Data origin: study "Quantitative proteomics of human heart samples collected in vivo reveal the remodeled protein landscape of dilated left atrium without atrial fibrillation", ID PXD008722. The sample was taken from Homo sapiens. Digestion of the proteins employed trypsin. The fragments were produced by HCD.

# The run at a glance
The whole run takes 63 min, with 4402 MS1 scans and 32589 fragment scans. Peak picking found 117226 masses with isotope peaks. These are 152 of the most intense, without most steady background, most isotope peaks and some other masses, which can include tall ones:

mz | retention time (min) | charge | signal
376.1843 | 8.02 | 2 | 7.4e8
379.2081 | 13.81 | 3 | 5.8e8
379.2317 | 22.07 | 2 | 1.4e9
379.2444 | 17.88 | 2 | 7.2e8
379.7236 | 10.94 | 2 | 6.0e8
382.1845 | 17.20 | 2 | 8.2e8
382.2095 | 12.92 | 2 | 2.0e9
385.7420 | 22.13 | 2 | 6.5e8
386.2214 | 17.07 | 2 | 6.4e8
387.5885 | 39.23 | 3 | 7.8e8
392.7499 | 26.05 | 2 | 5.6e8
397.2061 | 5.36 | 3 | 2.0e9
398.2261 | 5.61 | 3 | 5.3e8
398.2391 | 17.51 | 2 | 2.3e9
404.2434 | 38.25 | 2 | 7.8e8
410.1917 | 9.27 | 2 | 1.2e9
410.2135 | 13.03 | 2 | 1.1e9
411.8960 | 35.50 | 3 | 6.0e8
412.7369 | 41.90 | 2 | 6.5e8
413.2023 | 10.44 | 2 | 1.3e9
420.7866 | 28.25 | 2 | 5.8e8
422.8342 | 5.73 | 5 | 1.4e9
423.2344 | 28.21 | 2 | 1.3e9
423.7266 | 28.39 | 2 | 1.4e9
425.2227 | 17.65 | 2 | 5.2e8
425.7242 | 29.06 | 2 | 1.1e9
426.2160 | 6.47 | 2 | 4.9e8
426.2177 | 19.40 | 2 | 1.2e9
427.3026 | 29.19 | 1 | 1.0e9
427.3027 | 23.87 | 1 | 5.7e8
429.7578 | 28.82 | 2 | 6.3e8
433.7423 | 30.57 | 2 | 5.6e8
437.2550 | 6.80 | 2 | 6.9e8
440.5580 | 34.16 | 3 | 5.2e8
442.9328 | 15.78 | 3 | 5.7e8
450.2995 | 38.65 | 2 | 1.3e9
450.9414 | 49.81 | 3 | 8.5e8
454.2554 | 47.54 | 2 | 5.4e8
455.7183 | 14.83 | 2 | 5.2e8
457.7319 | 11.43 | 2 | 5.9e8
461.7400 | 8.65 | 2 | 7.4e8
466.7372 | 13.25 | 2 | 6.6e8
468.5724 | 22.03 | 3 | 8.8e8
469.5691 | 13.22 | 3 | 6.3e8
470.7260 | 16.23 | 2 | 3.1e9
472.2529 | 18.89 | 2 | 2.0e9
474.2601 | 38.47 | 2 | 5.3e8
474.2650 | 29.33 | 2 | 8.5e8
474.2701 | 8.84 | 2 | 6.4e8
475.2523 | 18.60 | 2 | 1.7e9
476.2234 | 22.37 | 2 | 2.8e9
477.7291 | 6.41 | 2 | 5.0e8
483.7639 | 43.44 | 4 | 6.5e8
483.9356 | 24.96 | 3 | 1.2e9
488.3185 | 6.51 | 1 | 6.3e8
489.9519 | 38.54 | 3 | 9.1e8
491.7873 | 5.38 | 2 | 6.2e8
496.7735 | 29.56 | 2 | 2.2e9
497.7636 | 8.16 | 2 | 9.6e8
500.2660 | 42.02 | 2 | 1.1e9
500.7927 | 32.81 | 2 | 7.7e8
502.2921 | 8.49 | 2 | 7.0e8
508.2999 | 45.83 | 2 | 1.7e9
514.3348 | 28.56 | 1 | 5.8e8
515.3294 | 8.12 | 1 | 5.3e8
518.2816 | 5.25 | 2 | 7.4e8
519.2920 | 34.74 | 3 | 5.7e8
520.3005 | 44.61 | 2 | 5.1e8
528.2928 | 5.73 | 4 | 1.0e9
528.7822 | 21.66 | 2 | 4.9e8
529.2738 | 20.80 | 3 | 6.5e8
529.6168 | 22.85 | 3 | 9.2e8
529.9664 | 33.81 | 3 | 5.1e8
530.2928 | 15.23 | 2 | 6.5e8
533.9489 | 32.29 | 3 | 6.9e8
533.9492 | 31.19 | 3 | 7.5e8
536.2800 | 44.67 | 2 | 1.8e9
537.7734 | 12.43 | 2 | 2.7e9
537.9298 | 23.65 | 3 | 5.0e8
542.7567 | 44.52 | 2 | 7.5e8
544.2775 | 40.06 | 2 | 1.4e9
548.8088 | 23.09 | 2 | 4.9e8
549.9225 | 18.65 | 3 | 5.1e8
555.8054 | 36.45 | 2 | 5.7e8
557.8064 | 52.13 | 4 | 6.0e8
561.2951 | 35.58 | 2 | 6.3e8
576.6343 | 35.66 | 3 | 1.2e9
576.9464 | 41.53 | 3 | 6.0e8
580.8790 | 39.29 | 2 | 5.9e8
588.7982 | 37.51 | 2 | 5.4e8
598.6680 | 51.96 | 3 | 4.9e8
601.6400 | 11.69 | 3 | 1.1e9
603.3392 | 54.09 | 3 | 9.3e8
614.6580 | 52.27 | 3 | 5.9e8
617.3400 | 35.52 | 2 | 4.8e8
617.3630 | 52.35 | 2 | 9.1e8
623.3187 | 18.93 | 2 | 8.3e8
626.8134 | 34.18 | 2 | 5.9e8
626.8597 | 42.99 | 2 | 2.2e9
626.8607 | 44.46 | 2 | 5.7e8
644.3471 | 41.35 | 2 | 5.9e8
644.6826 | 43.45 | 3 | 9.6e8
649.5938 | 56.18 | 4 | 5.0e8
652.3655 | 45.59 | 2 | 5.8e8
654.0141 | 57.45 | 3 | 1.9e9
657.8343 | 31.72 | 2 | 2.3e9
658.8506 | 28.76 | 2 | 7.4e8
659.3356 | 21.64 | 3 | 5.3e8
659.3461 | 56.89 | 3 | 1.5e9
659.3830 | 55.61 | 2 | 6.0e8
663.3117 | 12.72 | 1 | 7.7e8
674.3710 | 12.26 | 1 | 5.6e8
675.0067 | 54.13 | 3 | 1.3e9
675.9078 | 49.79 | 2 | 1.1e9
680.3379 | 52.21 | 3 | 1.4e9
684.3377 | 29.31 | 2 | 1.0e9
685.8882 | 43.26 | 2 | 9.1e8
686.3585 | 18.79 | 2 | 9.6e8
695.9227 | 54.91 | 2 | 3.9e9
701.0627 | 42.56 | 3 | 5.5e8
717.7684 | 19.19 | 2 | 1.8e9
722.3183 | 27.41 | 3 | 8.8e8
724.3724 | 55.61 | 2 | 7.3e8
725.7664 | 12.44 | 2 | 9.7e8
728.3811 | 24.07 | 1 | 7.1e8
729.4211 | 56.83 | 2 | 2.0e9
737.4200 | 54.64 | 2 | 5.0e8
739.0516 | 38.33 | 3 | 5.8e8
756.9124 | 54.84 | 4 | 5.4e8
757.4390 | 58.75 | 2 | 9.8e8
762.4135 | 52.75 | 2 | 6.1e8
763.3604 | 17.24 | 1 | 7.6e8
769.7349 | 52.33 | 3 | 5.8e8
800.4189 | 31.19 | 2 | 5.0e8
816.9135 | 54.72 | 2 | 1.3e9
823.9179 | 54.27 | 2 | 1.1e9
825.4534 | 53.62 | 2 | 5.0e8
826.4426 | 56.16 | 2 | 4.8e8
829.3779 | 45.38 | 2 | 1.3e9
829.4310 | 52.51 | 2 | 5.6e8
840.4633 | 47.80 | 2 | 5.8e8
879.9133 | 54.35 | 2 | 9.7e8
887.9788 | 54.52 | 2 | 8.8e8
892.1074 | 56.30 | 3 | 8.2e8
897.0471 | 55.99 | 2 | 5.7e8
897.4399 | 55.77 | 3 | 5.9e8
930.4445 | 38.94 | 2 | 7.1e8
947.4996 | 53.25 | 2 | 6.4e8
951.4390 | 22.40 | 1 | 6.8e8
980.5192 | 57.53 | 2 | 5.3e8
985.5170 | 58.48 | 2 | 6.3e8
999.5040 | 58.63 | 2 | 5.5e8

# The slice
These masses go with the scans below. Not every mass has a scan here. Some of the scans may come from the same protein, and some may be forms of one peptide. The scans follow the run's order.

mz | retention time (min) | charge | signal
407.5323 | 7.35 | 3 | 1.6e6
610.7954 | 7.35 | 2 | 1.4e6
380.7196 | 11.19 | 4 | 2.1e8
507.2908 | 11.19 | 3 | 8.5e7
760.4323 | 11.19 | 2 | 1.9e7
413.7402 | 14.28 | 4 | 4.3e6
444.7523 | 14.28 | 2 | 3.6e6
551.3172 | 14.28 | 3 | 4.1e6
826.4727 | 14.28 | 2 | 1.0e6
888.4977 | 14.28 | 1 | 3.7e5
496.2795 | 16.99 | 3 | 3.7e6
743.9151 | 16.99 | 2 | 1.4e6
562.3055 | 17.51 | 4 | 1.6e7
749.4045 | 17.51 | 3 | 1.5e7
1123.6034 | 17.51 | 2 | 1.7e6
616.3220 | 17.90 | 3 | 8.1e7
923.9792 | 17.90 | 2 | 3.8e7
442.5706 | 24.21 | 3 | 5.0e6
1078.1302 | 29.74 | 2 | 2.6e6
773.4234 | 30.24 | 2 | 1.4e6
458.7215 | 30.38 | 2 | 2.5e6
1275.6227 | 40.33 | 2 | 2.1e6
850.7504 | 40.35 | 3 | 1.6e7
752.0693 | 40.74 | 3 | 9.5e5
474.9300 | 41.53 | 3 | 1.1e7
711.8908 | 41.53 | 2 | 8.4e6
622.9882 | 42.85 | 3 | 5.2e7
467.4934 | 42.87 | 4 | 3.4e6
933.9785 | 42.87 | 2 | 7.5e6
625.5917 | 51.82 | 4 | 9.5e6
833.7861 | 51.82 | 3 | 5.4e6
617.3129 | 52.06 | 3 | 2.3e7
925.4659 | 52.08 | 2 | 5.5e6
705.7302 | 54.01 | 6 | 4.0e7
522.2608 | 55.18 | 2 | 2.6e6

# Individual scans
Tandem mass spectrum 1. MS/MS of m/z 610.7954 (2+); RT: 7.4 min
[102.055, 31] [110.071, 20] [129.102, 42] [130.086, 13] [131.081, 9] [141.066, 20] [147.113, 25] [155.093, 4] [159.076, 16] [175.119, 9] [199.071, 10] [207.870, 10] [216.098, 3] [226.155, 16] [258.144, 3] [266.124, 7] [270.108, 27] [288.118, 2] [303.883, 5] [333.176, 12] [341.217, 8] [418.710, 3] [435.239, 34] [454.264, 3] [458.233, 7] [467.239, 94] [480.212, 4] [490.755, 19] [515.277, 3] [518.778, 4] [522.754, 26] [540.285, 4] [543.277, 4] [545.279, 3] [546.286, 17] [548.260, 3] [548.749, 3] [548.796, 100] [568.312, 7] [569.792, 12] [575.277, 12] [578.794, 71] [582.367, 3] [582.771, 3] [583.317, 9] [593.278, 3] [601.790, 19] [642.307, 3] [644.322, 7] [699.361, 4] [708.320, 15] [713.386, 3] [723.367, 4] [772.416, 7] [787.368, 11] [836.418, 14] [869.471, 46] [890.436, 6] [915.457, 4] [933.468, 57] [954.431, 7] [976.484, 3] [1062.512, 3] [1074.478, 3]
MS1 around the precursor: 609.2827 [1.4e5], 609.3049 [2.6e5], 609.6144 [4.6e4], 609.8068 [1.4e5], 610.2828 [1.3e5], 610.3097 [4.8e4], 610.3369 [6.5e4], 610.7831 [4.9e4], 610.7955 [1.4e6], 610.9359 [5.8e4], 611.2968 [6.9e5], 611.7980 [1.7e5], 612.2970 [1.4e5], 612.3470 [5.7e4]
Leading candidate: ASEPKEVM[+15.9949]GEK, confident, 99%
From: Mitochondrial inner membrane m-AAA protease component AFG3L2 (AFG3L2, Q9Y4W6)
Marked peaks:
102.055 immonium E
129.102 y1-H2O+
130.086 y1-NH3+
131.081 a2+
141.066 b2-H2O+
147.113 y1+
159.076 b2+
226.155 int PK
258.144 y2-H2O+
270.108 b3-H2O+
288.118 b3+
333.176 y3+
418.710 y7++
435.239 y8-CH4SO++
454.264 int PKEV
458.233 y8-H2O++
467.239 y8++
480.212 y4+
522.754 y9-H2O++
543.277 y10-CH4SO++
575.277 y10++
578.794 parent-CH4SO++
601.790 parent-H2O++
642.307 b6+
644.322 y6-CH4SO+
708.320 y6+
723.367 b7-H2O+
772.416 y7-CH4SO+
836.418 y7+
869.471 y8-CH4SO+
915.457 y8-H2O+
933.468 y8+
1062.512 y9+
1074.478 b10+

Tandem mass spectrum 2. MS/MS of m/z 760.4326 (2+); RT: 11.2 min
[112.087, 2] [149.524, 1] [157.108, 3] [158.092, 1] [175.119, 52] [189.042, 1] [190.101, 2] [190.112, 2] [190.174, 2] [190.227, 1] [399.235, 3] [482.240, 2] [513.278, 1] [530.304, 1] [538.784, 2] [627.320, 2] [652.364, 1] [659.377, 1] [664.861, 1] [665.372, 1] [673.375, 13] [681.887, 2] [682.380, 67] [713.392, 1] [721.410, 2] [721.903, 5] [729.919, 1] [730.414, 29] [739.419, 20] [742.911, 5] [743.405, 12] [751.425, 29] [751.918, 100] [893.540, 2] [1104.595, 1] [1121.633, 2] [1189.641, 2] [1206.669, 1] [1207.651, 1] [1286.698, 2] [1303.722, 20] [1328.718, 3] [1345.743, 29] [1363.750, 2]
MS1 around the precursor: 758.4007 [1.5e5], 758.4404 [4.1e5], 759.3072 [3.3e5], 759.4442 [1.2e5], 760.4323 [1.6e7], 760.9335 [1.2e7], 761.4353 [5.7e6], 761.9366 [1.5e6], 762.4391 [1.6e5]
Leading candidate: RLENNHAQLLRR, confident, 99%
From: Caveolae-associated protein 2 (CAVIN2, O95810)
Marked peaks:
112.087 immonium R-NH3
157.108 y1-H2O+
158.092 y1-NH3+
175.119 y1+
399.235 b3+
482.240 b8++
513.278 b4+
538.784 b9++
627.320 b5+
664.861 b11-NH3++
673.375 b11++
682.380 y11++
751.425 parent-H2O++
751.918 parent-NH3++
893.540 y7+
1104.595 y9-NH3+
1121.633 y9+
1189.641 b10+
1328.718 b11-NH3+
1345.743 b11+
1363.750 y11+

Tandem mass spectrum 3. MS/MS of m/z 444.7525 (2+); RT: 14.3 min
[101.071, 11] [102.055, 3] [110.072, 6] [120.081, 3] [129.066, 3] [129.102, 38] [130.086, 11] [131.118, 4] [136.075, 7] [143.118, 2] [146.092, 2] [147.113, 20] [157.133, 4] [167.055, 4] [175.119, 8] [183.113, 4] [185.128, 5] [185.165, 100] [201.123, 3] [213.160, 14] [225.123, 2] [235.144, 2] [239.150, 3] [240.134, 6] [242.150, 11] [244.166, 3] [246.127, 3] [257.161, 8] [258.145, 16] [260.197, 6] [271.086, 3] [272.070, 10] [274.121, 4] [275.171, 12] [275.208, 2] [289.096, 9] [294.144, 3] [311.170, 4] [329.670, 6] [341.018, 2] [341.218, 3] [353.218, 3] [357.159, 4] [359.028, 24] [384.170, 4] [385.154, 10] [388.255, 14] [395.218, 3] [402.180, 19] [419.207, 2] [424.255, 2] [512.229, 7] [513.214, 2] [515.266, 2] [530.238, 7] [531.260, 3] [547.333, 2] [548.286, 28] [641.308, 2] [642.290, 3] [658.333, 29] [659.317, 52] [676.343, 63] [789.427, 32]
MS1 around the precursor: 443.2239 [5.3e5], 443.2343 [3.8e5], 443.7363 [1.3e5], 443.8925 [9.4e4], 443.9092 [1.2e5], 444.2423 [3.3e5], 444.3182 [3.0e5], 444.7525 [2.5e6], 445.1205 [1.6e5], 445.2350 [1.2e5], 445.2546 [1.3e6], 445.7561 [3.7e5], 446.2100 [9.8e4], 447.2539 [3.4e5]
Leading candidate: VIQC[+57.0215]LQK, confident, 99%
From: AFG1-like ATPase (AFG1L, Q8WV93)
Marked peaks:
101.071 immonium Q
129.102 y1-H2O+
130.086 y1-NH3+
147.113 y1+
185.165 a2+
213.160 b2+
242.150 int IQ
246.127 int C[+57.0215]L-CO
257.161 y2-H2O+
258.145 y2-NH3+
274.121 int C[+57.0215]L
275.171 y2+
289.096 int QC[+57.0215]
341.218 b3+
388.255 y3+
395.218 y6++
402.180 int IQC[+57.0215]
515.266 int IQC[+57.0215]L
530.238 int QC[+57.0215]LQ
531.260 y4-NH3+
548.286 y4+
659.317 y5-NH3+
676.343 y5+
789.427 y6+

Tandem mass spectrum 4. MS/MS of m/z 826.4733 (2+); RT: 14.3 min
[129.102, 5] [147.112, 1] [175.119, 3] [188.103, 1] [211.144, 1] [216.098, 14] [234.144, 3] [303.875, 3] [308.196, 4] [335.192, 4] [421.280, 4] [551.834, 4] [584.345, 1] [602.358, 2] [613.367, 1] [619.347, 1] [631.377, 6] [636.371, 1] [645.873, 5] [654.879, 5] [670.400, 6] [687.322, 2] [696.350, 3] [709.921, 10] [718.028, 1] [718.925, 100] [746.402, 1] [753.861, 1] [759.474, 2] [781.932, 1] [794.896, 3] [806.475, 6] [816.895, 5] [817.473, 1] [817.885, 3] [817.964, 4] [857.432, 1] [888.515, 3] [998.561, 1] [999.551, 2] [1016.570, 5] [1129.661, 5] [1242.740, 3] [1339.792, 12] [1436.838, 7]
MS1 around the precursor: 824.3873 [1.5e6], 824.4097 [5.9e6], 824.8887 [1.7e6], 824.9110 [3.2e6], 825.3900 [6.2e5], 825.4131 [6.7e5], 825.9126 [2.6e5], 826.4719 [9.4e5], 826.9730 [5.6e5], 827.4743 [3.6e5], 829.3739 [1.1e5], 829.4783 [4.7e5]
Leading candidate: TNPPLIQEKPAKTSK, confident, 99%
From: Eukaryotic translation initiation factor 4 gamma 2 (EIF4G2, P78344)
Marked peaks:
129.102 y1-H2O+
147.112 y1+
188.103 a2+
211.144 int PL
216.098 b2+
234.144 y2+
308.196 int PPL
335.192 y3+
421.280 int PPLI
613.367 y6-H2O+
619.347 b6-NH3+
631.377 y6+
636.371 b6+
670.400 y12++
709.921 y13-H2O++
718.925 y13++
759.474 y7+
817.473 parent-H2O++
817.964 parent-NH3++
888.515 y8+
998.561 y9-H2O+
999.551 y9-NH3+
1016.570 y9+
1129.661 y10+
1242.740 y11+
1339.792 y12+
1436.838 y13+

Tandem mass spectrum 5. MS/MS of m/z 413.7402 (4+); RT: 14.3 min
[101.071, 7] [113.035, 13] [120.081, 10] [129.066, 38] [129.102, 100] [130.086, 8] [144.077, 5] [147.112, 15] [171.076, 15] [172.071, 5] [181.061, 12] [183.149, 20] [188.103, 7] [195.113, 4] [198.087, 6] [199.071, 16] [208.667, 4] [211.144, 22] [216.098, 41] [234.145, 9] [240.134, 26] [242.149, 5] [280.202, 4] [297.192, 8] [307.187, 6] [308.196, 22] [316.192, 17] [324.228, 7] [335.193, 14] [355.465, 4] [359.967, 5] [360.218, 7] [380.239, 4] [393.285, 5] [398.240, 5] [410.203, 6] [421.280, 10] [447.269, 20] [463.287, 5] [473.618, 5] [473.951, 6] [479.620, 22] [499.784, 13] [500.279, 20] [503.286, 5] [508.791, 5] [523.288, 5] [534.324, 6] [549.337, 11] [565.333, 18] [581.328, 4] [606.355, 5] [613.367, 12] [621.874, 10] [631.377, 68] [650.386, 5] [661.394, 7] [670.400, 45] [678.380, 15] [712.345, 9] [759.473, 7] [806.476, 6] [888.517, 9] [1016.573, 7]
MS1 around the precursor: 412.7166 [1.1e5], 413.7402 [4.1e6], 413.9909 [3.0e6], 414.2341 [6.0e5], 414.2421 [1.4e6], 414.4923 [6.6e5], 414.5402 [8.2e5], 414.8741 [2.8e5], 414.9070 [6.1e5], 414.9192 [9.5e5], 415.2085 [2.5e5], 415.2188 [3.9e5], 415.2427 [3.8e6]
The same neutral mass as scan 4, at another charge and at about the same time. Shared peaks include that scan's y1+, y2+, y3+, y6+, y7+, y8+, y9+ and y12++.
Leading candidate: TNPPLIQEKPAKTSK, confident, 99%
From: Eukaryotic translation initiation factor 4 gamma 2 (EIF4G2, P78344)
Marked peaks:
101.071 immonium Q
129.102 y1-H2O+
130.086 y1-NH3+
147.112 y1+
183.149 int PL-CO
188.103 a2+
195.113 int PP
198.087 b2-H2O+
199.071 b2-NH3+
211.144 int PL
216.098 b2+
234.145 y2+
242.149 int IQ
297.192 int KPA
307.187 y6-H2O++
308.196 int PPL
316.192 y6++
324.228 int PLI
335.193 y3+
359.967 y13++++
360.218 y13++++ M+1
380.239 y7++
398.240 int PAKT
410.203 b4+
421.280 int PPLI
447.269 y12+++
463.287 y4+
479.620 y13+++
499.784 y9-H2O++
500.279 y9-NH3++
508.791 y9++
523.288 b5+
534.324 y5+
549.337 int PPLIQ
565.333 y10++
581.328 int PLIQE
613.367 y6-H2O+
621.874 y11++
631.377 y6+
661.394 y12-H2O++
670.400 y12++
678.380 int PPLIQE
759.473 y7+
888.517 y8+
1016.573 y9+

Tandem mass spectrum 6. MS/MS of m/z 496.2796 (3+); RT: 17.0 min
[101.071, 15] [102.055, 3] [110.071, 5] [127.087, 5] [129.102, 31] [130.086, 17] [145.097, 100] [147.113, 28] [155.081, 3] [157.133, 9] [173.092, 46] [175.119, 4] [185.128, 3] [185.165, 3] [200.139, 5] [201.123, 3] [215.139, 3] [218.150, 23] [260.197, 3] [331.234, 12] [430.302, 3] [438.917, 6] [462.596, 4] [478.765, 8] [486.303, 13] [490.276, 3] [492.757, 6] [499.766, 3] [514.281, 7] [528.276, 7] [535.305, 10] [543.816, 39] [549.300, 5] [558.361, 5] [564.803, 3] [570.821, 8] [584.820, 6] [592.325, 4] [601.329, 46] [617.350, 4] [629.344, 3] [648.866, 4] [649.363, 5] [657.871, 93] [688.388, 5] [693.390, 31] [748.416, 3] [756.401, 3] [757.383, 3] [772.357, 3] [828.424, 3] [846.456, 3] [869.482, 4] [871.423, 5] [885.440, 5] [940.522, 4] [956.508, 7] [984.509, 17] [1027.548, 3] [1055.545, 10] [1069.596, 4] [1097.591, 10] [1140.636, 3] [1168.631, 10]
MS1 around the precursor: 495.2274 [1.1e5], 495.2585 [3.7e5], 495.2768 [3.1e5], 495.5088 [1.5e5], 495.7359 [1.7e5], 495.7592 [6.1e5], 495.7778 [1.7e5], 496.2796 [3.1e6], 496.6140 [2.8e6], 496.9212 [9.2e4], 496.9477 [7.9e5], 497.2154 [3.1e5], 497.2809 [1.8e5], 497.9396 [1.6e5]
Leading candidate: TALDDRKEGAVLAK, confident, 99%
From: Sulfhydryl oxidase 1 (QSOX1, O00391)
Marked peaks:
102.055 immonium E
129.102 y1-H2O+
130.086 y1-NH3+
145.097 a2+
147.113 y1+
155.081 b2-H2O+
157.133 int AL-CO
173.092 b2+
185.128 int AL
200.139 y2-H2O+
201.123 y2-NH3+
218.150 y2+
331.234 y3+
430.302 y4+
438.917 y12+++
462.596 y13+++
486.303 y9++
490.276 parent-H2O+++
535.305 y10-NH3++
543.816 y10++
558.361 y6+
592.325 y11-H2O++
601.329 y11++
648.866 y12-H2O++
649.363 y12-NH3++
657.871 y12++
693.390 y13++
1069.596 y10-NH3+

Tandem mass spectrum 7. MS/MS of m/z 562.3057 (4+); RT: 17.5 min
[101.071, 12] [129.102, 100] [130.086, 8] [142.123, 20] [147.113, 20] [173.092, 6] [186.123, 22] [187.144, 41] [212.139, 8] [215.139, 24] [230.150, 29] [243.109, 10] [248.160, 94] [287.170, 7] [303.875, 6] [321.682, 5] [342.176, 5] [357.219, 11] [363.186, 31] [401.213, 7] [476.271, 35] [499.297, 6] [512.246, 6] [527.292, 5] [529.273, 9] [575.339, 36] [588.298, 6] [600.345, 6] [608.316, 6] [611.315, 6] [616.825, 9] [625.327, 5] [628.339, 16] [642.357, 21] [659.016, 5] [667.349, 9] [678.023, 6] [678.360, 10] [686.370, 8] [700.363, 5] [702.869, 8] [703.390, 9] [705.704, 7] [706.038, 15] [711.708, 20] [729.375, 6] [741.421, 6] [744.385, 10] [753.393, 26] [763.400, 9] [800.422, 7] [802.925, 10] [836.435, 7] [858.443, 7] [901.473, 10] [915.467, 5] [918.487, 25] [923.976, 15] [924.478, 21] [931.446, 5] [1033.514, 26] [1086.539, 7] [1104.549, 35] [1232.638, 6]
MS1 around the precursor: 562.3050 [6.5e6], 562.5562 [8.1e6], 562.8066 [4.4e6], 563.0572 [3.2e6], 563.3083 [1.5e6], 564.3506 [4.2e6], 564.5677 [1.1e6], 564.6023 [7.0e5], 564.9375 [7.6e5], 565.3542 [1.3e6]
Leading candidate: ITGKNQVTATKADGGTQVIDTK, confident, 99%
From: Dihydrolipoyl dehydrogenase, mitochondrial (DLD, P09622)
Marked peaks:
101.071 immonium Q
129.102 y1-H2O+
130.086 y1-NH3+
147.113 y1+
173.092 y3-H2O++
186.123 int GK
187.144 a2+
215.139 b2+
230.150 y2-H2O+
243.109 int NQ
248.160 y2+
287.170 int TGK
321.682 b6++
342.176 int NQV
363.186 y3+
401.213 int TGKN
476.271 y4+
575.339 y5+
608.316 y12-NH3++
616.825 y12++
625.327 b6-NH3+
642.357 b6+
659.016 y19+++
667.349 y13++
678.023 y20+++
678.360 y20+++ M+1
686.370 y6-NH3+
702.869 y14++
703.390 y6+
711.708 y21+++
741.421 b7+
744.385 y15-H2O++
753.393 y15++
763.400 b16-H2O++
802.925 y16++
836.435 b17++
858.443 y17-NH3++
915.467 y18-NH3++
918.487 y9+
923.976 y18++
924.478 y18++ M+1
1033.514 y10+
1086.539 y11-H2O+
1104.549 y11+
1232.638 y12+

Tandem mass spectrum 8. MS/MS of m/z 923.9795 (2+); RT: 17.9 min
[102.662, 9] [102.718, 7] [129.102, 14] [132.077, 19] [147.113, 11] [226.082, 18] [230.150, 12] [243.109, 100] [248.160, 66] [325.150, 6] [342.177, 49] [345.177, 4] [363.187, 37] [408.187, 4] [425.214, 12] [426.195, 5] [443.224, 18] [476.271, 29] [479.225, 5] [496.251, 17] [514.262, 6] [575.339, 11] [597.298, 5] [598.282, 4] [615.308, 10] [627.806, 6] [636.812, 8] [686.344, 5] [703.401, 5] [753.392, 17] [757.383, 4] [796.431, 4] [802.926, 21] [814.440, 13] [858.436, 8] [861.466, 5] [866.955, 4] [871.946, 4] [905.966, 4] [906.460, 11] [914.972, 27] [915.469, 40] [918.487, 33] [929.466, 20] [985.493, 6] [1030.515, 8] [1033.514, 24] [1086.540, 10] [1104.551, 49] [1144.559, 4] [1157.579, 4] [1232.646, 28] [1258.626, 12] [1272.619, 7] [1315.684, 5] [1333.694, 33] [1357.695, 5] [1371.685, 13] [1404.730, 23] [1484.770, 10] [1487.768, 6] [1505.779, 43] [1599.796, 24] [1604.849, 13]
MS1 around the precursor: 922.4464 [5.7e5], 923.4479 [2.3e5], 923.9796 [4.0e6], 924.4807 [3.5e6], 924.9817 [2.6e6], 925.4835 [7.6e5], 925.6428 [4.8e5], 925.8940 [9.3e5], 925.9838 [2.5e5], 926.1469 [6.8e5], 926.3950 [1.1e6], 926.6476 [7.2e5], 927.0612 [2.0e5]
Relative to scan 7, this peptide measures about 399.25 Da lighter. Recurring here: that scan's y5+, y6+, y9+, y10+, y11+, y12+, y15++ and y16++. Moved by the same mass, divided by the ion's charge: scan 7's b6+ to 243.109 (b2+ here), b7+ to 342.177 (b3+ here), b17++ to 636.812 (b13++ here).
Leading candidate: NQVTATKADGGTQVIDTK, confident, 99%
From: Dihydrolipoyl dehydrogenase, mitochondrial (DLD, P09622)
Marked peaks:
129.102 y1-H2O+
147.113 y1+
226.082 b2-NH3+
230.150 y2-H2O+
243.109 b2+
248.160 y2+
325.150 b3-NH3+
342.177 b3+
345.177 y3-H2O+
363.187 y3+
425.214 b4-H2O+
426.195 b4-NH3+
443.224 b4+
476.271 y4+
496.251 b5-H2O+
514.262 b5+
575.339 y5+
597.298 b6-H2O+
598.282 b6-NH3+
615.308 b6+
627.806 b13-H2O++
636.812 b13++
686.344 b14++
703.401 y6+
753.392 y15++
796.431 b8-H2O+
802.926 y16++
814.440 b8+
858.436 y17-NH3++
861.466 y8+
866.955 y17++
914.972 parent-H2O++
915.469 parent-NH3++
918.487 y9+
929.466 b9+
1033.514 y10+
1086.540 y11-H2O+
1104.551 y11+
1144.559 b12+
1232.646 y12+
1272.619 b13+
1315.684 y13-H2O+
1333.694 y13+
1371.685 b14+
1404.730 y14+
1484.770 b15+
1487.768 y15-H2O+
1505.779 y15+
1599.796 b16+
1604.849 y16+

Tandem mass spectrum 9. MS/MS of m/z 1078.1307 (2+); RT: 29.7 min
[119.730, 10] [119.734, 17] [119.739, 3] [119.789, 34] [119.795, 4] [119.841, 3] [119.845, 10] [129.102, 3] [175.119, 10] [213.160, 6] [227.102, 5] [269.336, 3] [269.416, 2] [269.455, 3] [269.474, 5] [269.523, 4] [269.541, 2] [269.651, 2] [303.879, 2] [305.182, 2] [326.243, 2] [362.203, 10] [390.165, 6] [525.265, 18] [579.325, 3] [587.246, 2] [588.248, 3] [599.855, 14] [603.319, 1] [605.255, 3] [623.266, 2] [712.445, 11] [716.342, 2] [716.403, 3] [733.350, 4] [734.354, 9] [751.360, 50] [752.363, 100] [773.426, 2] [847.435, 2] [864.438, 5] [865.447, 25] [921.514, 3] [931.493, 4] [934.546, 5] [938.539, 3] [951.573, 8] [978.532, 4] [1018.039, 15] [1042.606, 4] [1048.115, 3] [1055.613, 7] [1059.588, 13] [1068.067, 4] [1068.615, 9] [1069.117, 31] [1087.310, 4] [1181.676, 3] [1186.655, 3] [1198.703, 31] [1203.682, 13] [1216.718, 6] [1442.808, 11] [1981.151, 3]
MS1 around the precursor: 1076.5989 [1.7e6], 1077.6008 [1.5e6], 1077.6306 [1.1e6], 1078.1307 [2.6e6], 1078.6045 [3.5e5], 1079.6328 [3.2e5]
Leading candidate: VKLQSRPAAPPAPGPGQLTLR isolated at M+1, tentative, 60% / anything else, tentative, 40%
From: Synaptic vesicle membrane protein VAT-1 homolog (VAT1, Q99536), if the peptide is right
Marked peaks:
175.119 y1+
599.855 b12-H2O++
712.445 b6+
921.514 y9-NH3+
934.546 b9-NH3+
938.539 y9+
951.573 b9+
1068.615 parent-H2O++
1069.117 parent-NH3++
1186.655 y12-NH3+
1198.703 b12-H2O+
1203.682 y12+
1216.718 b12+
1442.808 y15+

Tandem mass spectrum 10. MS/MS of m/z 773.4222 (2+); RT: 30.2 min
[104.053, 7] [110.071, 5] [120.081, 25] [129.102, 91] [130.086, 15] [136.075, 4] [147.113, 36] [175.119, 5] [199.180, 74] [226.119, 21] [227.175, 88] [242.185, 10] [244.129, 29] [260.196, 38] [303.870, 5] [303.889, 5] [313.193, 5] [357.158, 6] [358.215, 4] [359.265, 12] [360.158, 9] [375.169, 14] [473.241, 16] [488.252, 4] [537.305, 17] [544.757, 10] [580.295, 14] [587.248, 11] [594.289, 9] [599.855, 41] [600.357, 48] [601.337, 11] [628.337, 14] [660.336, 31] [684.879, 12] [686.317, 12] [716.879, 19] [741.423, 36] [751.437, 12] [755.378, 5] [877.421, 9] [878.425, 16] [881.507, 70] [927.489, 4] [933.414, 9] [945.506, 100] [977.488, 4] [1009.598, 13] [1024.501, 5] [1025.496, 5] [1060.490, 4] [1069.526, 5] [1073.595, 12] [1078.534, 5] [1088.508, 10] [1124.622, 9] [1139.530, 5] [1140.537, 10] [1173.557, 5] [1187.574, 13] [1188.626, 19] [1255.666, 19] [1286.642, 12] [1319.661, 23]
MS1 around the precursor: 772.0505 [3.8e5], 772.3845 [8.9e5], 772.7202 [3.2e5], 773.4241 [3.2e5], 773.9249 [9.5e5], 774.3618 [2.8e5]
Leading candidate: ILMDKPEM[+15.9949]NVVLK, confident, 99%
From: Puromycin-sensitive aminopeptidase (NPEPPS, P55786)
Marked peaks:
104.053 immonium M
129.102 y1-H2O+
130.086 y1-NH3+
147.113 y1+
199.180 a2+
227.175 b2+
242.185 y2-H2O+
244.129 int DK
260.196 y2+
358.215 b3+
359.265 y3+
360.158 int LMD
375.169 int MDK
473.241 b4+
488.252 int LMDK
537.305 y9++
544.757 b9++
587.248 int PEM[+15.9949]NV
594.289 b10++
601.337 b5+
628.337 y11-CH4SO++
660.336 y11++
684.879 y12-CH4SO++
686.317 int PEM[+15.9949]NVV
716.879 y12++
741.423 parent-CH4SO++
881.507 y8-CH4SO+
927.489 y8-H2O+
945.506 y8+
1009.598 y9-CH4SO+
1073.595 y9+
1088.508 b9+
1124.622 y10-CH4SO+
1187.574 b10+
1188.626 y10+
1255.666 y11-CH4SO+
1286.642 b11+
1319.661 y11+

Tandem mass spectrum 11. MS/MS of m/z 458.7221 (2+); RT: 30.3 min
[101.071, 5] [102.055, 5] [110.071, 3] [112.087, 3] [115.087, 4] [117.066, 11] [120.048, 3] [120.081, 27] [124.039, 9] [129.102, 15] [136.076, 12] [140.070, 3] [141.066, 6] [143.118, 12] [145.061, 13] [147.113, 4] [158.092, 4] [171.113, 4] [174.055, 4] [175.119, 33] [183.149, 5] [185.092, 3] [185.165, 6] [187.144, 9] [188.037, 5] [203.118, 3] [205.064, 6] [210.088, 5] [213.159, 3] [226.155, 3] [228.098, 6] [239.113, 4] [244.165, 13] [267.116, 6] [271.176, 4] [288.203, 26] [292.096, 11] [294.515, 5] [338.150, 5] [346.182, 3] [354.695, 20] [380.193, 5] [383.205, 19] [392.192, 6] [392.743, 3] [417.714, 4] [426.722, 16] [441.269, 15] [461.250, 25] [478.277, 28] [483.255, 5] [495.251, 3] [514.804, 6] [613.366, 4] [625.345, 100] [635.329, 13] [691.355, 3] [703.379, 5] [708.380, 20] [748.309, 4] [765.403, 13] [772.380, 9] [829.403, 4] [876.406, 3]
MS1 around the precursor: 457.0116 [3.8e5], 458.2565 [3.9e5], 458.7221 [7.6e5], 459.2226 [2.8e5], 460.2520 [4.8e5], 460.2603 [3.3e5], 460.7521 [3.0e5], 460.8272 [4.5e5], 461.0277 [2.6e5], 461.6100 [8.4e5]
Leading candidate: SGM[+15.9949]FW[+3.9949]LR, fairly confident, 90%
From: Cytochrome b-c1 complex subunit 1, mitochondrial (UQCRC1, P31930)
Marked peaks:
112.087 immonium R-NH3
117.066 a2+
120.081 immonium F
145.061 b2+
158.092 y1-NH3+
175.119 y1+
205.064 int GM[+15.9949]
228.098 b3-CH4SO+
271.176 y2-NH3+
288.203 y2+
292.096 b3+
338.150 int FW[+3.9949]
426.722 parent-CH4SO++
461.250 y3-NH3+
478.277 y3+
625.345 y4+
708.380 y5-CH4SO+
765.403 y6-CH4SO+
772.380 y5+
829.403 y6+

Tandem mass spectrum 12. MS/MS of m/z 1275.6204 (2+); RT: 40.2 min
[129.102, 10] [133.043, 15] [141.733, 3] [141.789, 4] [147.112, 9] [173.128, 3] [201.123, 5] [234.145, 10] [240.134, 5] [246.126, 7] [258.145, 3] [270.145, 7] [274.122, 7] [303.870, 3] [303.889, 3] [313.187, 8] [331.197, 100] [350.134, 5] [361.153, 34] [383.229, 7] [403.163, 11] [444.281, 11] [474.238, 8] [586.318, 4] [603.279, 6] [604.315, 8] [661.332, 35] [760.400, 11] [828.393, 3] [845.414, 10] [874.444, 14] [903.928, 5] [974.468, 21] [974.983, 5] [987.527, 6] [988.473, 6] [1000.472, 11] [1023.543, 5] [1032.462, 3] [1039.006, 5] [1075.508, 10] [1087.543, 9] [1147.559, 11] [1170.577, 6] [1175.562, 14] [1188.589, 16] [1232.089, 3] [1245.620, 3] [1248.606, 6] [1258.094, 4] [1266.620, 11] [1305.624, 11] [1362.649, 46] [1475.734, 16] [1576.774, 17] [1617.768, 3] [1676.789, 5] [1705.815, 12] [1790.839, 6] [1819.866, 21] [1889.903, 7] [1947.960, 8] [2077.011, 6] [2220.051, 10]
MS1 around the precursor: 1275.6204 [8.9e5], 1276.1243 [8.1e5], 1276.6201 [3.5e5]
Leading candidate: TVC[+57.0215]IEKNETLGGTC[+57.0215]LNVGC[+57.0215]IPSK, confident, 99%
From: Dihydrolipoyl dehydrogenase, mitochondrial (DLD, P09622)
Marked peaks:
129.102 y1-H2O+
133.043 immonium C(cam)
147.112 y1+
173.128 a2+
201.123 b2+
234.145 y2+
240.134 int EK-H2O
246.126 int C[+57.0215]I-CO
258.145 int EK
274.122 int C[+57.0215]I
313.187 y3-H2O+
331.197 y3+
361.153 b3+
403.163 int C[+57.0215]IE
444.281 y4+
474.238 b4+
603.279 b5+
604.315 y5+
661.332 y6+
760.400 y7+
828.393 b7-NH3+
845.414 b7+
874.444 y8+
974.468 b8+
987.527 y9+
1039.006 y19++
1075.508 b9+
1147.559 y10+
1170.577 b10-H2O+
1175.562 y21++
1188.589 b10+
1245.620 b11+
1248.606 y11+
1266.620 parent-H2O++
1305.624 y12+
1362.649 y13+
1475.734 y14+
1576.774 y15+
1676.789 b15+
1705.815 y16+
1790.839 b16+
1819.866 y17+
1889.903 b17+
1947.960 y18+
2077.011 y19+
2220.051 b20+

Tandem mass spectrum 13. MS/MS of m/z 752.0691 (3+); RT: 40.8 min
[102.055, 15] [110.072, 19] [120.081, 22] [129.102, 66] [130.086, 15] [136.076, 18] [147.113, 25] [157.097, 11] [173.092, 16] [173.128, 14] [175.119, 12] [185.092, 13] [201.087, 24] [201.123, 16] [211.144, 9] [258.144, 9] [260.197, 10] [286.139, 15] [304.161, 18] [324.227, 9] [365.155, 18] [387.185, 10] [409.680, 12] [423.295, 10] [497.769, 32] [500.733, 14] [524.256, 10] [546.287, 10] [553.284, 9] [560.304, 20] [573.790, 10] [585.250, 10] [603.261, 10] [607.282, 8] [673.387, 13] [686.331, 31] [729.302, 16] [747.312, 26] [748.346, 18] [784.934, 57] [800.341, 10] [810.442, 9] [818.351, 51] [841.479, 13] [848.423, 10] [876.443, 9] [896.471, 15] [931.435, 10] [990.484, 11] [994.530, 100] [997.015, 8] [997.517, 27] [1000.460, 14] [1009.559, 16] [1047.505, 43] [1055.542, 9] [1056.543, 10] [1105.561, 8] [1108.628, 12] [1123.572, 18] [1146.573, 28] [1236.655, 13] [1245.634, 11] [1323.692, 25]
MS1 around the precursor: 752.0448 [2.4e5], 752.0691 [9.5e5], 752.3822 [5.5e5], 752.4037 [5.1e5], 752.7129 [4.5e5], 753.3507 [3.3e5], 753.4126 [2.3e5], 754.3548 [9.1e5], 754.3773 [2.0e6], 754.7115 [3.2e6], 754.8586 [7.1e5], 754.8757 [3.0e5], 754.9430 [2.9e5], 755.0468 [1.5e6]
Leading candidate: AEEDKIPLLVVGNKSDLEER, confident, 99%
From: Ras-related protein Ral-B (RALB, P11234)
Marked peaks:
102.055 immonium E
173.092 a2+
175.119 y1+
201.087 b2+
304.161 y2+
324.227 int IPL
423.295 int PLLV
524.256 y9++
546.287 y4+
573.790 y10++
686.331 b6+
748.346 y6+
784.934 y14++
841.479 y15++
876.443 y7+
896.471 b8+
990.484 y8+
1009.559 b9+
1047.505 y9+
1108.628 b10+
1146.573 y10+
1245.634 y11+

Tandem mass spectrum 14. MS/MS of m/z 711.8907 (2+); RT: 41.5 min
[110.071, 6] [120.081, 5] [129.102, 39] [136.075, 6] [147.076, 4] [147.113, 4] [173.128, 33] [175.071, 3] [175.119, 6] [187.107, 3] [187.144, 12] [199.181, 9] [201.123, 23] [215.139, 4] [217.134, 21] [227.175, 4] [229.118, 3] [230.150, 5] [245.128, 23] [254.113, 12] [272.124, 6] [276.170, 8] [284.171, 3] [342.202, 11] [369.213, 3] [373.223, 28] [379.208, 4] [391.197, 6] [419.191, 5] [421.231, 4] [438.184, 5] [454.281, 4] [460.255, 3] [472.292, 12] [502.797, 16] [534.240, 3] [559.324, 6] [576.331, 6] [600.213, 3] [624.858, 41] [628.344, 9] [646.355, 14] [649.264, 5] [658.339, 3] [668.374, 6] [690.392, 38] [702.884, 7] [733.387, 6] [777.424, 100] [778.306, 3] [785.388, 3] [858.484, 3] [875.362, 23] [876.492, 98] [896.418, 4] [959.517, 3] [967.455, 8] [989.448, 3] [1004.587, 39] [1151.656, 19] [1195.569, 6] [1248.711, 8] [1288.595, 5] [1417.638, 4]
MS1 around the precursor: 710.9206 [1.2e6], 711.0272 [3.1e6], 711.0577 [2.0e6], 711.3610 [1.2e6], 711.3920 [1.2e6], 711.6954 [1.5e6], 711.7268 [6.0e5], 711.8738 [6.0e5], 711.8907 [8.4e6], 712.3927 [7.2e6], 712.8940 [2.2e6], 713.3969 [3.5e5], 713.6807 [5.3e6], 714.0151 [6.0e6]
Leading candidate: SSPFKVSPLTFGR, confident, 99%
From: Caveolae-associated protein 2 (CAVIN2, O95810)
Marked peaks:
120.081 immonium F
147.076 a2+
175.071 b2+
175.119 y1+
187.107 int VS
187.144 int LT-CO
215.139 int LT
217.134 int PF-CO
245.128 int PF
254.113 b3-H2O+
272.124 b3+
276.170 int FK
373.223 int PFK
379.208 y3+
391.197 a4+
419.191 b4+
460.255 int SPFK
472.292 int PFKV
502.797 y9++
559.324 int PFKVS
576.331 y10++
624.858 y11++
628.344 b6-H2O+
646.355 b6+
668.374 y12++
690.392 y6+
702.884 parent-H2O++
733.387 b7+
777.424 y7+
858.484 y8-H2O+
876.492 y8+
1004.587 y9+
1151.656 y10+
1248.711 y11+
Probable co-eluting peptide: SLVSVTKEGLELPEDEEEK [z=3] - y1+ 147.113, b2+ 201.123, y4+ 534.240, y5+ 649.264, y6+ 778.306, y7+ 875.362

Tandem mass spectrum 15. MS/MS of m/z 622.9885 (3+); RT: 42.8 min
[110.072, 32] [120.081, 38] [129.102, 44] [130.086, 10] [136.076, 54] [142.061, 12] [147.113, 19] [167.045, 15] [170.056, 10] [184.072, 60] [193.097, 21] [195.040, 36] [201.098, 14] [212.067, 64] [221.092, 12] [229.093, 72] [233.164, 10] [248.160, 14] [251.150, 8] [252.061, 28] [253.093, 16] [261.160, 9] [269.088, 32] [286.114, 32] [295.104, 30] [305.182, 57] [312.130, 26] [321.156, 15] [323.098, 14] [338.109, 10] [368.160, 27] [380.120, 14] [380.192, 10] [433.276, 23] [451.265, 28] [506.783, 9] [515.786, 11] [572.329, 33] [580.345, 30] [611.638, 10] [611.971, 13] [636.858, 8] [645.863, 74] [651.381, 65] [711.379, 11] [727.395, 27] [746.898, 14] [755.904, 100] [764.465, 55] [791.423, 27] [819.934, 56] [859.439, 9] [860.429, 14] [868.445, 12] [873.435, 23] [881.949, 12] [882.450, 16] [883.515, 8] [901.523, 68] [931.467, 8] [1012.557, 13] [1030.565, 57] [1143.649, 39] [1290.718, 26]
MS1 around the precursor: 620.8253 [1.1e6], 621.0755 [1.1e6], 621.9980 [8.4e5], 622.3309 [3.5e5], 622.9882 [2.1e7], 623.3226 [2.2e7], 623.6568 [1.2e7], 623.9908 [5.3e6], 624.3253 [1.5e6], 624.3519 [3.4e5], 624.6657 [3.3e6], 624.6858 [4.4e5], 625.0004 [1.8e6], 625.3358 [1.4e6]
Leading candidate: NNGAGYFLEHLAFKGTK, confident, 99%
From: Cytochrome b-c1 complex subunit 1, mitochondrial (UQCRC1, P31930)
Marked peaks:
110.072 immonium H
120.081 immonium F
129.102 y1-H2O+
130.086 y1-NH3+
136.076 immonium Y
147.113 y1+
193.097 int GY-CO
201.098 a2+
212.067 b2-NH3+
221.092 int GY
229.093 b2+
233.164 int FL-CO
248.160 y2+
251.150 int HL
261.160 int FL
269.088 b3-NH3+
286.114 b3+
305.182 y3+
368.160 int GYF
380.192 int LEH
433.276 y4+
451.265 y8++
506.783 y9-H2O++
515.786 y9++
572.329 y10++
580.345 y5+
636.858 y11-H2O++
645.863 y11++
651.381 y6+
727.395 y12++
746.898 y13-H2O++
755.904 y13++
764.465 y7+
791.423 y14++
819.934 y15++
868.445 y16-NH3++
883.515 y8-H2O+
901.523 y8+
1012.557 y9-H2O+
1030.565 y9+
1143.649 y10+
1290.718 y11+

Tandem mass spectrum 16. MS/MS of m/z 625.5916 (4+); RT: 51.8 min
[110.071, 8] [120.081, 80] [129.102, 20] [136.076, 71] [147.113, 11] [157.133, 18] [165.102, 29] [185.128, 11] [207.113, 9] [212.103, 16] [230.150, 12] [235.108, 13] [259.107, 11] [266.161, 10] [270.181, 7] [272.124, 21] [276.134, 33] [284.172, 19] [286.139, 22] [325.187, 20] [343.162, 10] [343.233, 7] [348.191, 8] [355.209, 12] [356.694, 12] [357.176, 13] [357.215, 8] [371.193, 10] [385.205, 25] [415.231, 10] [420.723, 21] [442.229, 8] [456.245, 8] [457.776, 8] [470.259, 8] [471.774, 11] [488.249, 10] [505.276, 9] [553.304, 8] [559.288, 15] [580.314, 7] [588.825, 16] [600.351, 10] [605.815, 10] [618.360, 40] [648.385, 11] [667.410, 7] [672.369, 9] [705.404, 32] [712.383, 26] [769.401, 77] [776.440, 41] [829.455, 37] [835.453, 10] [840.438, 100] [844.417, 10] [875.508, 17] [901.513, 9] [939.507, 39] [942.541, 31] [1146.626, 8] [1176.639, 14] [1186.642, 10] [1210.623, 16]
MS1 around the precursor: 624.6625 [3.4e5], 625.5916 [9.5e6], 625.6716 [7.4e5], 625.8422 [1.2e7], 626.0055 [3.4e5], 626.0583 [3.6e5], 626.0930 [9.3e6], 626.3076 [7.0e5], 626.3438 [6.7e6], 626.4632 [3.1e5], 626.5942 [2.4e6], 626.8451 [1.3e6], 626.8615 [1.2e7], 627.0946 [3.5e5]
Leading candidate: FQTKIPNIYAIGDVVAGPM[+15.9949]LAHK, confident, 99%
From: Dihydrolipoyl dehydrogenase, mitochondrial (DLD, P09622)
Marked peaks:
110.071 immonium H
120.081 immonium F
129.102 y1-H2O+
136.076 immonium Y
147.113 y1+
157.133 int AI-CO
185.128 int AI
207.113 int YA-CO
212.103 int PN
230.150 int TK
235.108 int YA
259.107 b2-NH3+
266.161 y2-H2O+
270.181 int VVA
272.124 int GDV
276.134 b2+
284.172 y2+
286.139 int IGD
325.187 int IPN
343.233 int TKI
348.191 int IYA
355.209 y3+
356.694 y6++
357.176 int AIGD
371.193 int GDVV
385.205 y7++
415.231 b7++
420.723 y8++
470.259 y9++
471.774 b8++
488.249 b4-NH3+
505.276 b4+
553.304 b9++
559.288 int PNIYA
580.314 b10-NH3++
588.825 b10++
600.351 b5-H2O+
605.815 y12++
618.360 b5+
648.385 y6-CH4SO+
672.369 int PNIYAI
705.404 y7-CH4SO+
712.383 y6+
769.401 y7+
776.440 y8-CH4SO+
829.455 b7+
840.438 y8+
875.508 y9-CH4SO+
939.507 y9+
942.541 b8+
1146.626 y12-CH4SO+
1176.639 b10+
1210.623 y12+

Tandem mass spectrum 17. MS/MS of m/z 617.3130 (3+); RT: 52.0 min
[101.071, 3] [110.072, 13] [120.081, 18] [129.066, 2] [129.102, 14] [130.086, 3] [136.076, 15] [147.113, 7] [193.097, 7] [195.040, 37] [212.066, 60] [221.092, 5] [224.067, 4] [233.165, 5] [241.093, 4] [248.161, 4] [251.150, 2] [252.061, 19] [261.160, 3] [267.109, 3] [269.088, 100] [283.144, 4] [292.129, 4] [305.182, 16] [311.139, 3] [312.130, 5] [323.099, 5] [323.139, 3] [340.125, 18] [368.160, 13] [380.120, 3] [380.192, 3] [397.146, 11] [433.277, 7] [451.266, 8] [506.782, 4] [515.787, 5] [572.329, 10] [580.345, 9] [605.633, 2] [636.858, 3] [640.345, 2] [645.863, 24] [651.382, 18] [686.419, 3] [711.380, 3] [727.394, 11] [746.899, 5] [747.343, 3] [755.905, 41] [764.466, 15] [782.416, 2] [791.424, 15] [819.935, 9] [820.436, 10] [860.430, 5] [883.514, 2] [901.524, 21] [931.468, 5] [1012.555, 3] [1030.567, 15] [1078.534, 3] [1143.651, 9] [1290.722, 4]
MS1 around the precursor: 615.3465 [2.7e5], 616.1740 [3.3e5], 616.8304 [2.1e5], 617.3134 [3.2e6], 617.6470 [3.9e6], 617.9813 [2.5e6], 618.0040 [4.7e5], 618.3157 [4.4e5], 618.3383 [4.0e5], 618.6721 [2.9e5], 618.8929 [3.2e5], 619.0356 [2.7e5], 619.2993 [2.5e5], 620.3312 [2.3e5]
Leading candidate: N[-17.0265]NGAGYFLEHLAFKGTK, doubtful, 35% / NN[-17.0265]GAGYFLEHLAFKGTK, doubtful, 35% / anything else, doubtful, 30%
The peaks do not settle the modification site.
From: Cytochrome b-c1 complex subunit 1, mitochondrial (UQCRC1, P31930), if the peptide is right
Marked peaks (best match):
101.071 int GA-CO
110.072 immonium H
120.081 immonium F
129.066 int GA
129.102 y1-H2O+
130.086 y1-NH3+
136.076 immonium Y
147.113 y1+
193.097 int GY-CO
195.040 b2-NH3+
212.066 b2+
221.092 int GY
233.165 int FL-CO
241.093 a3+
248.161 y2+
251.150 int HL
252.061 b3-NH3+
261.160 int FL
267.109 int EH
269.088 b3+
283.144 int YF-CO
292.129 int AGY
305.182 y3+
311.139 int YF
312.130 a4+
323.099 b4-NH3+
340.125 b4+
368.160 int GYF
380.120 b5-NH3+
380.192 int LEH
397.146 b5+
433.277 y4+
451.266 y8++
506.782 y9-H2O++
515.787 y9++
572.329 y10++
580.345 y5+
636.858 y11-H2O++
645.863 y11++
651.382 y6+
727.394 y12++
746.899 y13-H2O++
755.905 y13++
764.466 y7+
782.416 y14-H2O++
791.424 y14++
819.935 y15++
820.436 y15++ M+1
883.514 y8-H2O+
901.524 y8+
1012.555 y9-H2O+
1030.567 y9+
1143.651 y10+
1290.722 y11+

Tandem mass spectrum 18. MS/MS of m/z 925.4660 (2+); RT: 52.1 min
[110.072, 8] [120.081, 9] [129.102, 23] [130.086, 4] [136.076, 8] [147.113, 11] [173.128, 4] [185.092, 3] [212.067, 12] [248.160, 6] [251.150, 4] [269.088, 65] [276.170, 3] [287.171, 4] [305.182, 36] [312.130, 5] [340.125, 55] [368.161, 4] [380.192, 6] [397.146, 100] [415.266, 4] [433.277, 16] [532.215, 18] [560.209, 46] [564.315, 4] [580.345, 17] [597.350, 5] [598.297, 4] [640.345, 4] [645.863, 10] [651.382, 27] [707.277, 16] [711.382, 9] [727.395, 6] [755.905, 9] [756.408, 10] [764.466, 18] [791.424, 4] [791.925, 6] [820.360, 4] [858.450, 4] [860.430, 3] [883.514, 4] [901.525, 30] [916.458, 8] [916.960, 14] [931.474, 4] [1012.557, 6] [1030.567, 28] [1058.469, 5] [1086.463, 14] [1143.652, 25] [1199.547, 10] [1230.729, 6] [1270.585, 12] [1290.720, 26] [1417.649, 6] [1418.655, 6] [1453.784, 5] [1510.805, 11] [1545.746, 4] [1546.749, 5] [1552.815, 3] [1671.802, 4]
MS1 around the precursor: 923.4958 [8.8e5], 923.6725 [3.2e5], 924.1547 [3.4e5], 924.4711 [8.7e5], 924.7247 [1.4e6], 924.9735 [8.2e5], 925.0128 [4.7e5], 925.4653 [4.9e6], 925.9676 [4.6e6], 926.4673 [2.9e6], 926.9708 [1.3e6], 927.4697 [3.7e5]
Leading candidate: N[-17.0265]NGAGYFLEHLAFKGTK, doubtful, 35% / NN[-17.0265]GAGYFLEHLAFKGTK, doubtful, 35% / anything else, doubtful, 30%
The peaks do not settle the modification site.
From: Cytochrome b-c1 complex subunit 1, mitochondrial (UQCRC1, P31930), if the peptide is right
Marked peaks (best match):
110.072 immonium H
120.081 immonium F
129.102 y1-H2O+
130.086 y1-NH3+
136.076 immonium Y
147.113 y1+
212.067 b2+
248.160 y2+
251.150 int HL
269.088 b3+
276.170 int FK
287.171 y3-H2O+
305.182 y3+
312.130 a4+
340.125 b4+
368.161 int GYF
380.192 int LEH
397.146 b5+
415.266 y4-H2O+
433.277 y4+
532.215 a6+
560.209 b6+
580.345 y5+
645.863 y11++
651.382 y6+
707.277 b7+
727.395 y12++
755.905 y13++
756.408 y13++ M+1
764.466 y7+
791.424 y14++
791.925 y14++ M+1
820.360 b8+
883.514 y8-H2O+
901.525 y8+
916.458 parent-H2O++
916.960 parent-NH3++
1012.557 y9-H2O+
1030.567 y9+
1058.469 a10+
1086.463 b10+
1143.652 y10+
1199.547 b11+
1270.585 b12+
1290.720 y11+
1417.649 b13+
1418.655 b13+ M+1
1453.784 y12+
1510.805 y13+
1545.746 b14+
1546.749 b14+ M+1

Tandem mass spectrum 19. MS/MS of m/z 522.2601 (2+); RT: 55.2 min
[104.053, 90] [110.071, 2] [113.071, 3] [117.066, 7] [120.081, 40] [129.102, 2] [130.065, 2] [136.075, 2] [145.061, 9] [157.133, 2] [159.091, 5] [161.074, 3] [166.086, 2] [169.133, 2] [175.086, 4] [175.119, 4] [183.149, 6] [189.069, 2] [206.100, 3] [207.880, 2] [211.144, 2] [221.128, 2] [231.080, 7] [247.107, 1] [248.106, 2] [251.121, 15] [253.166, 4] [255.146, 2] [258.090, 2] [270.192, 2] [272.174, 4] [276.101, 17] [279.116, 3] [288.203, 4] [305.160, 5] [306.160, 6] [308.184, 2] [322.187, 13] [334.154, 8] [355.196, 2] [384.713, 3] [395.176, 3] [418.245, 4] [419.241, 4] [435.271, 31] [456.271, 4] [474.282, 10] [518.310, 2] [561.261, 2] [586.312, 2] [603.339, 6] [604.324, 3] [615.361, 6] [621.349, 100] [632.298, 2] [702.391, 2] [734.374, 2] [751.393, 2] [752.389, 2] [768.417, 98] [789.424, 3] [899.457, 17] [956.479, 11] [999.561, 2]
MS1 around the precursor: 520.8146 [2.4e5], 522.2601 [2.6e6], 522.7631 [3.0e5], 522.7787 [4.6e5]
Against scan 11, the neutral mass is about 127.08 Da heavier. Recurring here: that scan's b2+. Moved by the same mass: that scan's y5+ to 899.457 (y6+ here), y6+ to 956.479 (y7+ here).
Leading candidate: SGMFWLRF, confident, 99%
From: Cytochrome b-c1 complex subunit 1, mitochondrial (UQCRC1, P31930)
Marked peaks:
104.053 immonium M
117.066 a2+
120.081 immonium F
145.061 b2+
159.091 immonium W
161.074 int GM-CO
166.086 y1+
189.069 int GM
248.106 a3+
251.121 int MF-CO
258.090 b3-H2O+
270.192 int LR
276.101 b3+
279.116 int MF
305.160 y2-NH3+
306.160 int FW-CO
322.187 y2+
334.154 int FW
384.713 y5++
418.245 y3-NH3+
435.271 y3+
456.271 int WLR
603.339 y4-H2O+
604.324 y4-NH3+
621.349 y4+
751.393 y5-NH3+
768.417 y5+
899.457 y6+
956.479 y7+

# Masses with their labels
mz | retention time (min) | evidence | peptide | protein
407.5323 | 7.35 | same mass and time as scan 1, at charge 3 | ASEPKEVM[+15.9949]GEK | AFG3L2
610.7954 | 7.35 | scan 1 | ASEPKEVM[+15.9949]GEK | AFG3L2
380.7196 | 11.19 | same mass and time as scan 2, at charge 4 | RLENNHAQLLRR | CAVIN2
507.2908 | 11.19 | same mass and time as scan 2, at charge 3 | RLENNHAQLLRR | CAVIN2
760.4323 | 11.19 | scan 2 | RLENNHAQLLRR | CAVIN2
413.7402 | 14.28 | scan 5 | TNPPLIQEKPAKTSK | EIF4G2
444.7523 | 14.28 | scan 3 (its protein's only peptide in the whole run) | VIQC[+57.0215]LQK | AFG1L (rests on one peptide)
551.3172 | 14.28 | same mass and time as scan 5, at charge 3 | TNPPLIQEKPAKTSK | EIF4G2
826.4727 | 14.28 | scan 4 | TNPPLIQEKPAKTSK | EIF4G2
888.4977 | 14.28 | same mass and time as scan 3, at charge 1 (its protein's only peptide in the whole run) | VIQC[+57.0215]LQK | AFG1L (rests on one peptide)
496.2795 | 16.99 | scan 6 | TALDDRKEGAVLAK | QSOX1
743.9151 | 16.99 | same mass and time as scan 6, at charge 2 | TALDDRKEGAVLAK | QSOX1
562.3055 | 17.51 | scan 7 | ITGKNQVTATKADGGTQVIDTK | DLD
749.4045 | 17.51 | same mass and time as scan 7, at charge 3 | ITGKNQVTATKADGGTQVIDTK | DLD
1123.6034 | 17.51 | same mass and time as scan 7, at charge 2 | ITGKNQVTATKADGGTQVIDTK | DLD
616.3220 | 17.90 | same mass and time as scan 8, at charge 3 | NQVTATKADGGTQVIDTK | DLD
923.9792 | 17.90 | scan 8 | NQVTATKADGGTQVIDTK | DLD
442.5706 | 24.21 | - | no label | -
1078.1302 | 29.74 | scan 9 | VKLQSRPAAPPAPGPGQLTLR isolated at M+1 (uncertain) | VAT1, if the peptide is right
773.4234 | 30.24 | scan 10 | ILMDKPEM[+15.9949]NVVLK | NPEPPS
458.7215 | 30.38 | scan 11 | SGM[+15.9949]FW[+3.9949]LR | UQCRC1
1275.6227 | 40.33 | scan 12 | TVC[+57.0215]IEKNETLGGTC[+57.0215]LNVGC[+57.0215]IPSK | DLD
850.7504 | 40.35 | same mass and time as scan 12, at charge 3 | TVC[+57.0215]IEKNETLGGTC[+57.0215]LNVGC[+57.0215]IPSK | DLD
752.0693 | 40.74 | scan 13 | AEEDKIPLLVVGNKSDLEER | RALB
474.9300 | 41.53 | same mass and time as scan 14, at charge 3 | SSPFKVSPLTFGR | CAVIN2
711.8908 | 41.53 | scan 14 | SSPFKVSPLTFGR | CAVIN2
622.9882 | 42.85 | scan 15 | NNGAGYFLEHLAFKGTK | UQCRC1
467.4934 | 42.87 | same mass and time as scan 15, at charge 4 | NNGAGYFLEHLAFKGTK | UQCRC1
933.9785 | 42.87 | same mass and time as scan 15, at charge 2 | NNGAGYFLEHLAFKGTK | UQCRC1
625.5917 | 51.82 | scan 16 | FQTKIPNIYAIGDVVAGPM[+15.9949]LAHK | DLD
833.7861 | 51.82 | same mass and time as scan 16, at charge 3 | FQTKIPNIYAIGDVVAGPM[+15.9949]LAHK | DLD
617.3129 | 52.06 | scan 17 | N[-17.0265]NGAGYFLEHLAFKGTK (only a guess) | UQCRC1, if the peptide is right
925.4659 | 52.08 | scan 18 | N[-17.0265]NGAGYFLEHLAFKGTK (only a guess) | UQCRC1, if the peptide is right
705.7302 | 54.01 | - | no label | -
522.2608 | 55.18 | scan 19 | SGMFWLRF | UQCRC1

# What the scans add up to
- Scans 2 and 14: 2 peptides of Caveolae-associated protein 2 (CAVIN2, O95810). These scans cover residues 141-152 and 287-299 of its 425 residues.
- Scans 7, 8, 12 and 16: 4 peptides of Dihydrolipoyl dehydrogenase, mitochondrial (DLD, P09622). These scans cover residues 67-89, 156-177 and 343-365 of its 509 residues.
- Scans 11, 15 and 19: 3 peptides of Cytochrome b-c1 complex subunit 1, mitochondrial (UQCRC1, P31930). These scans cover residues 86-102 and 473-480 of its 480 residues. Scans 17 and 18 may belong here too.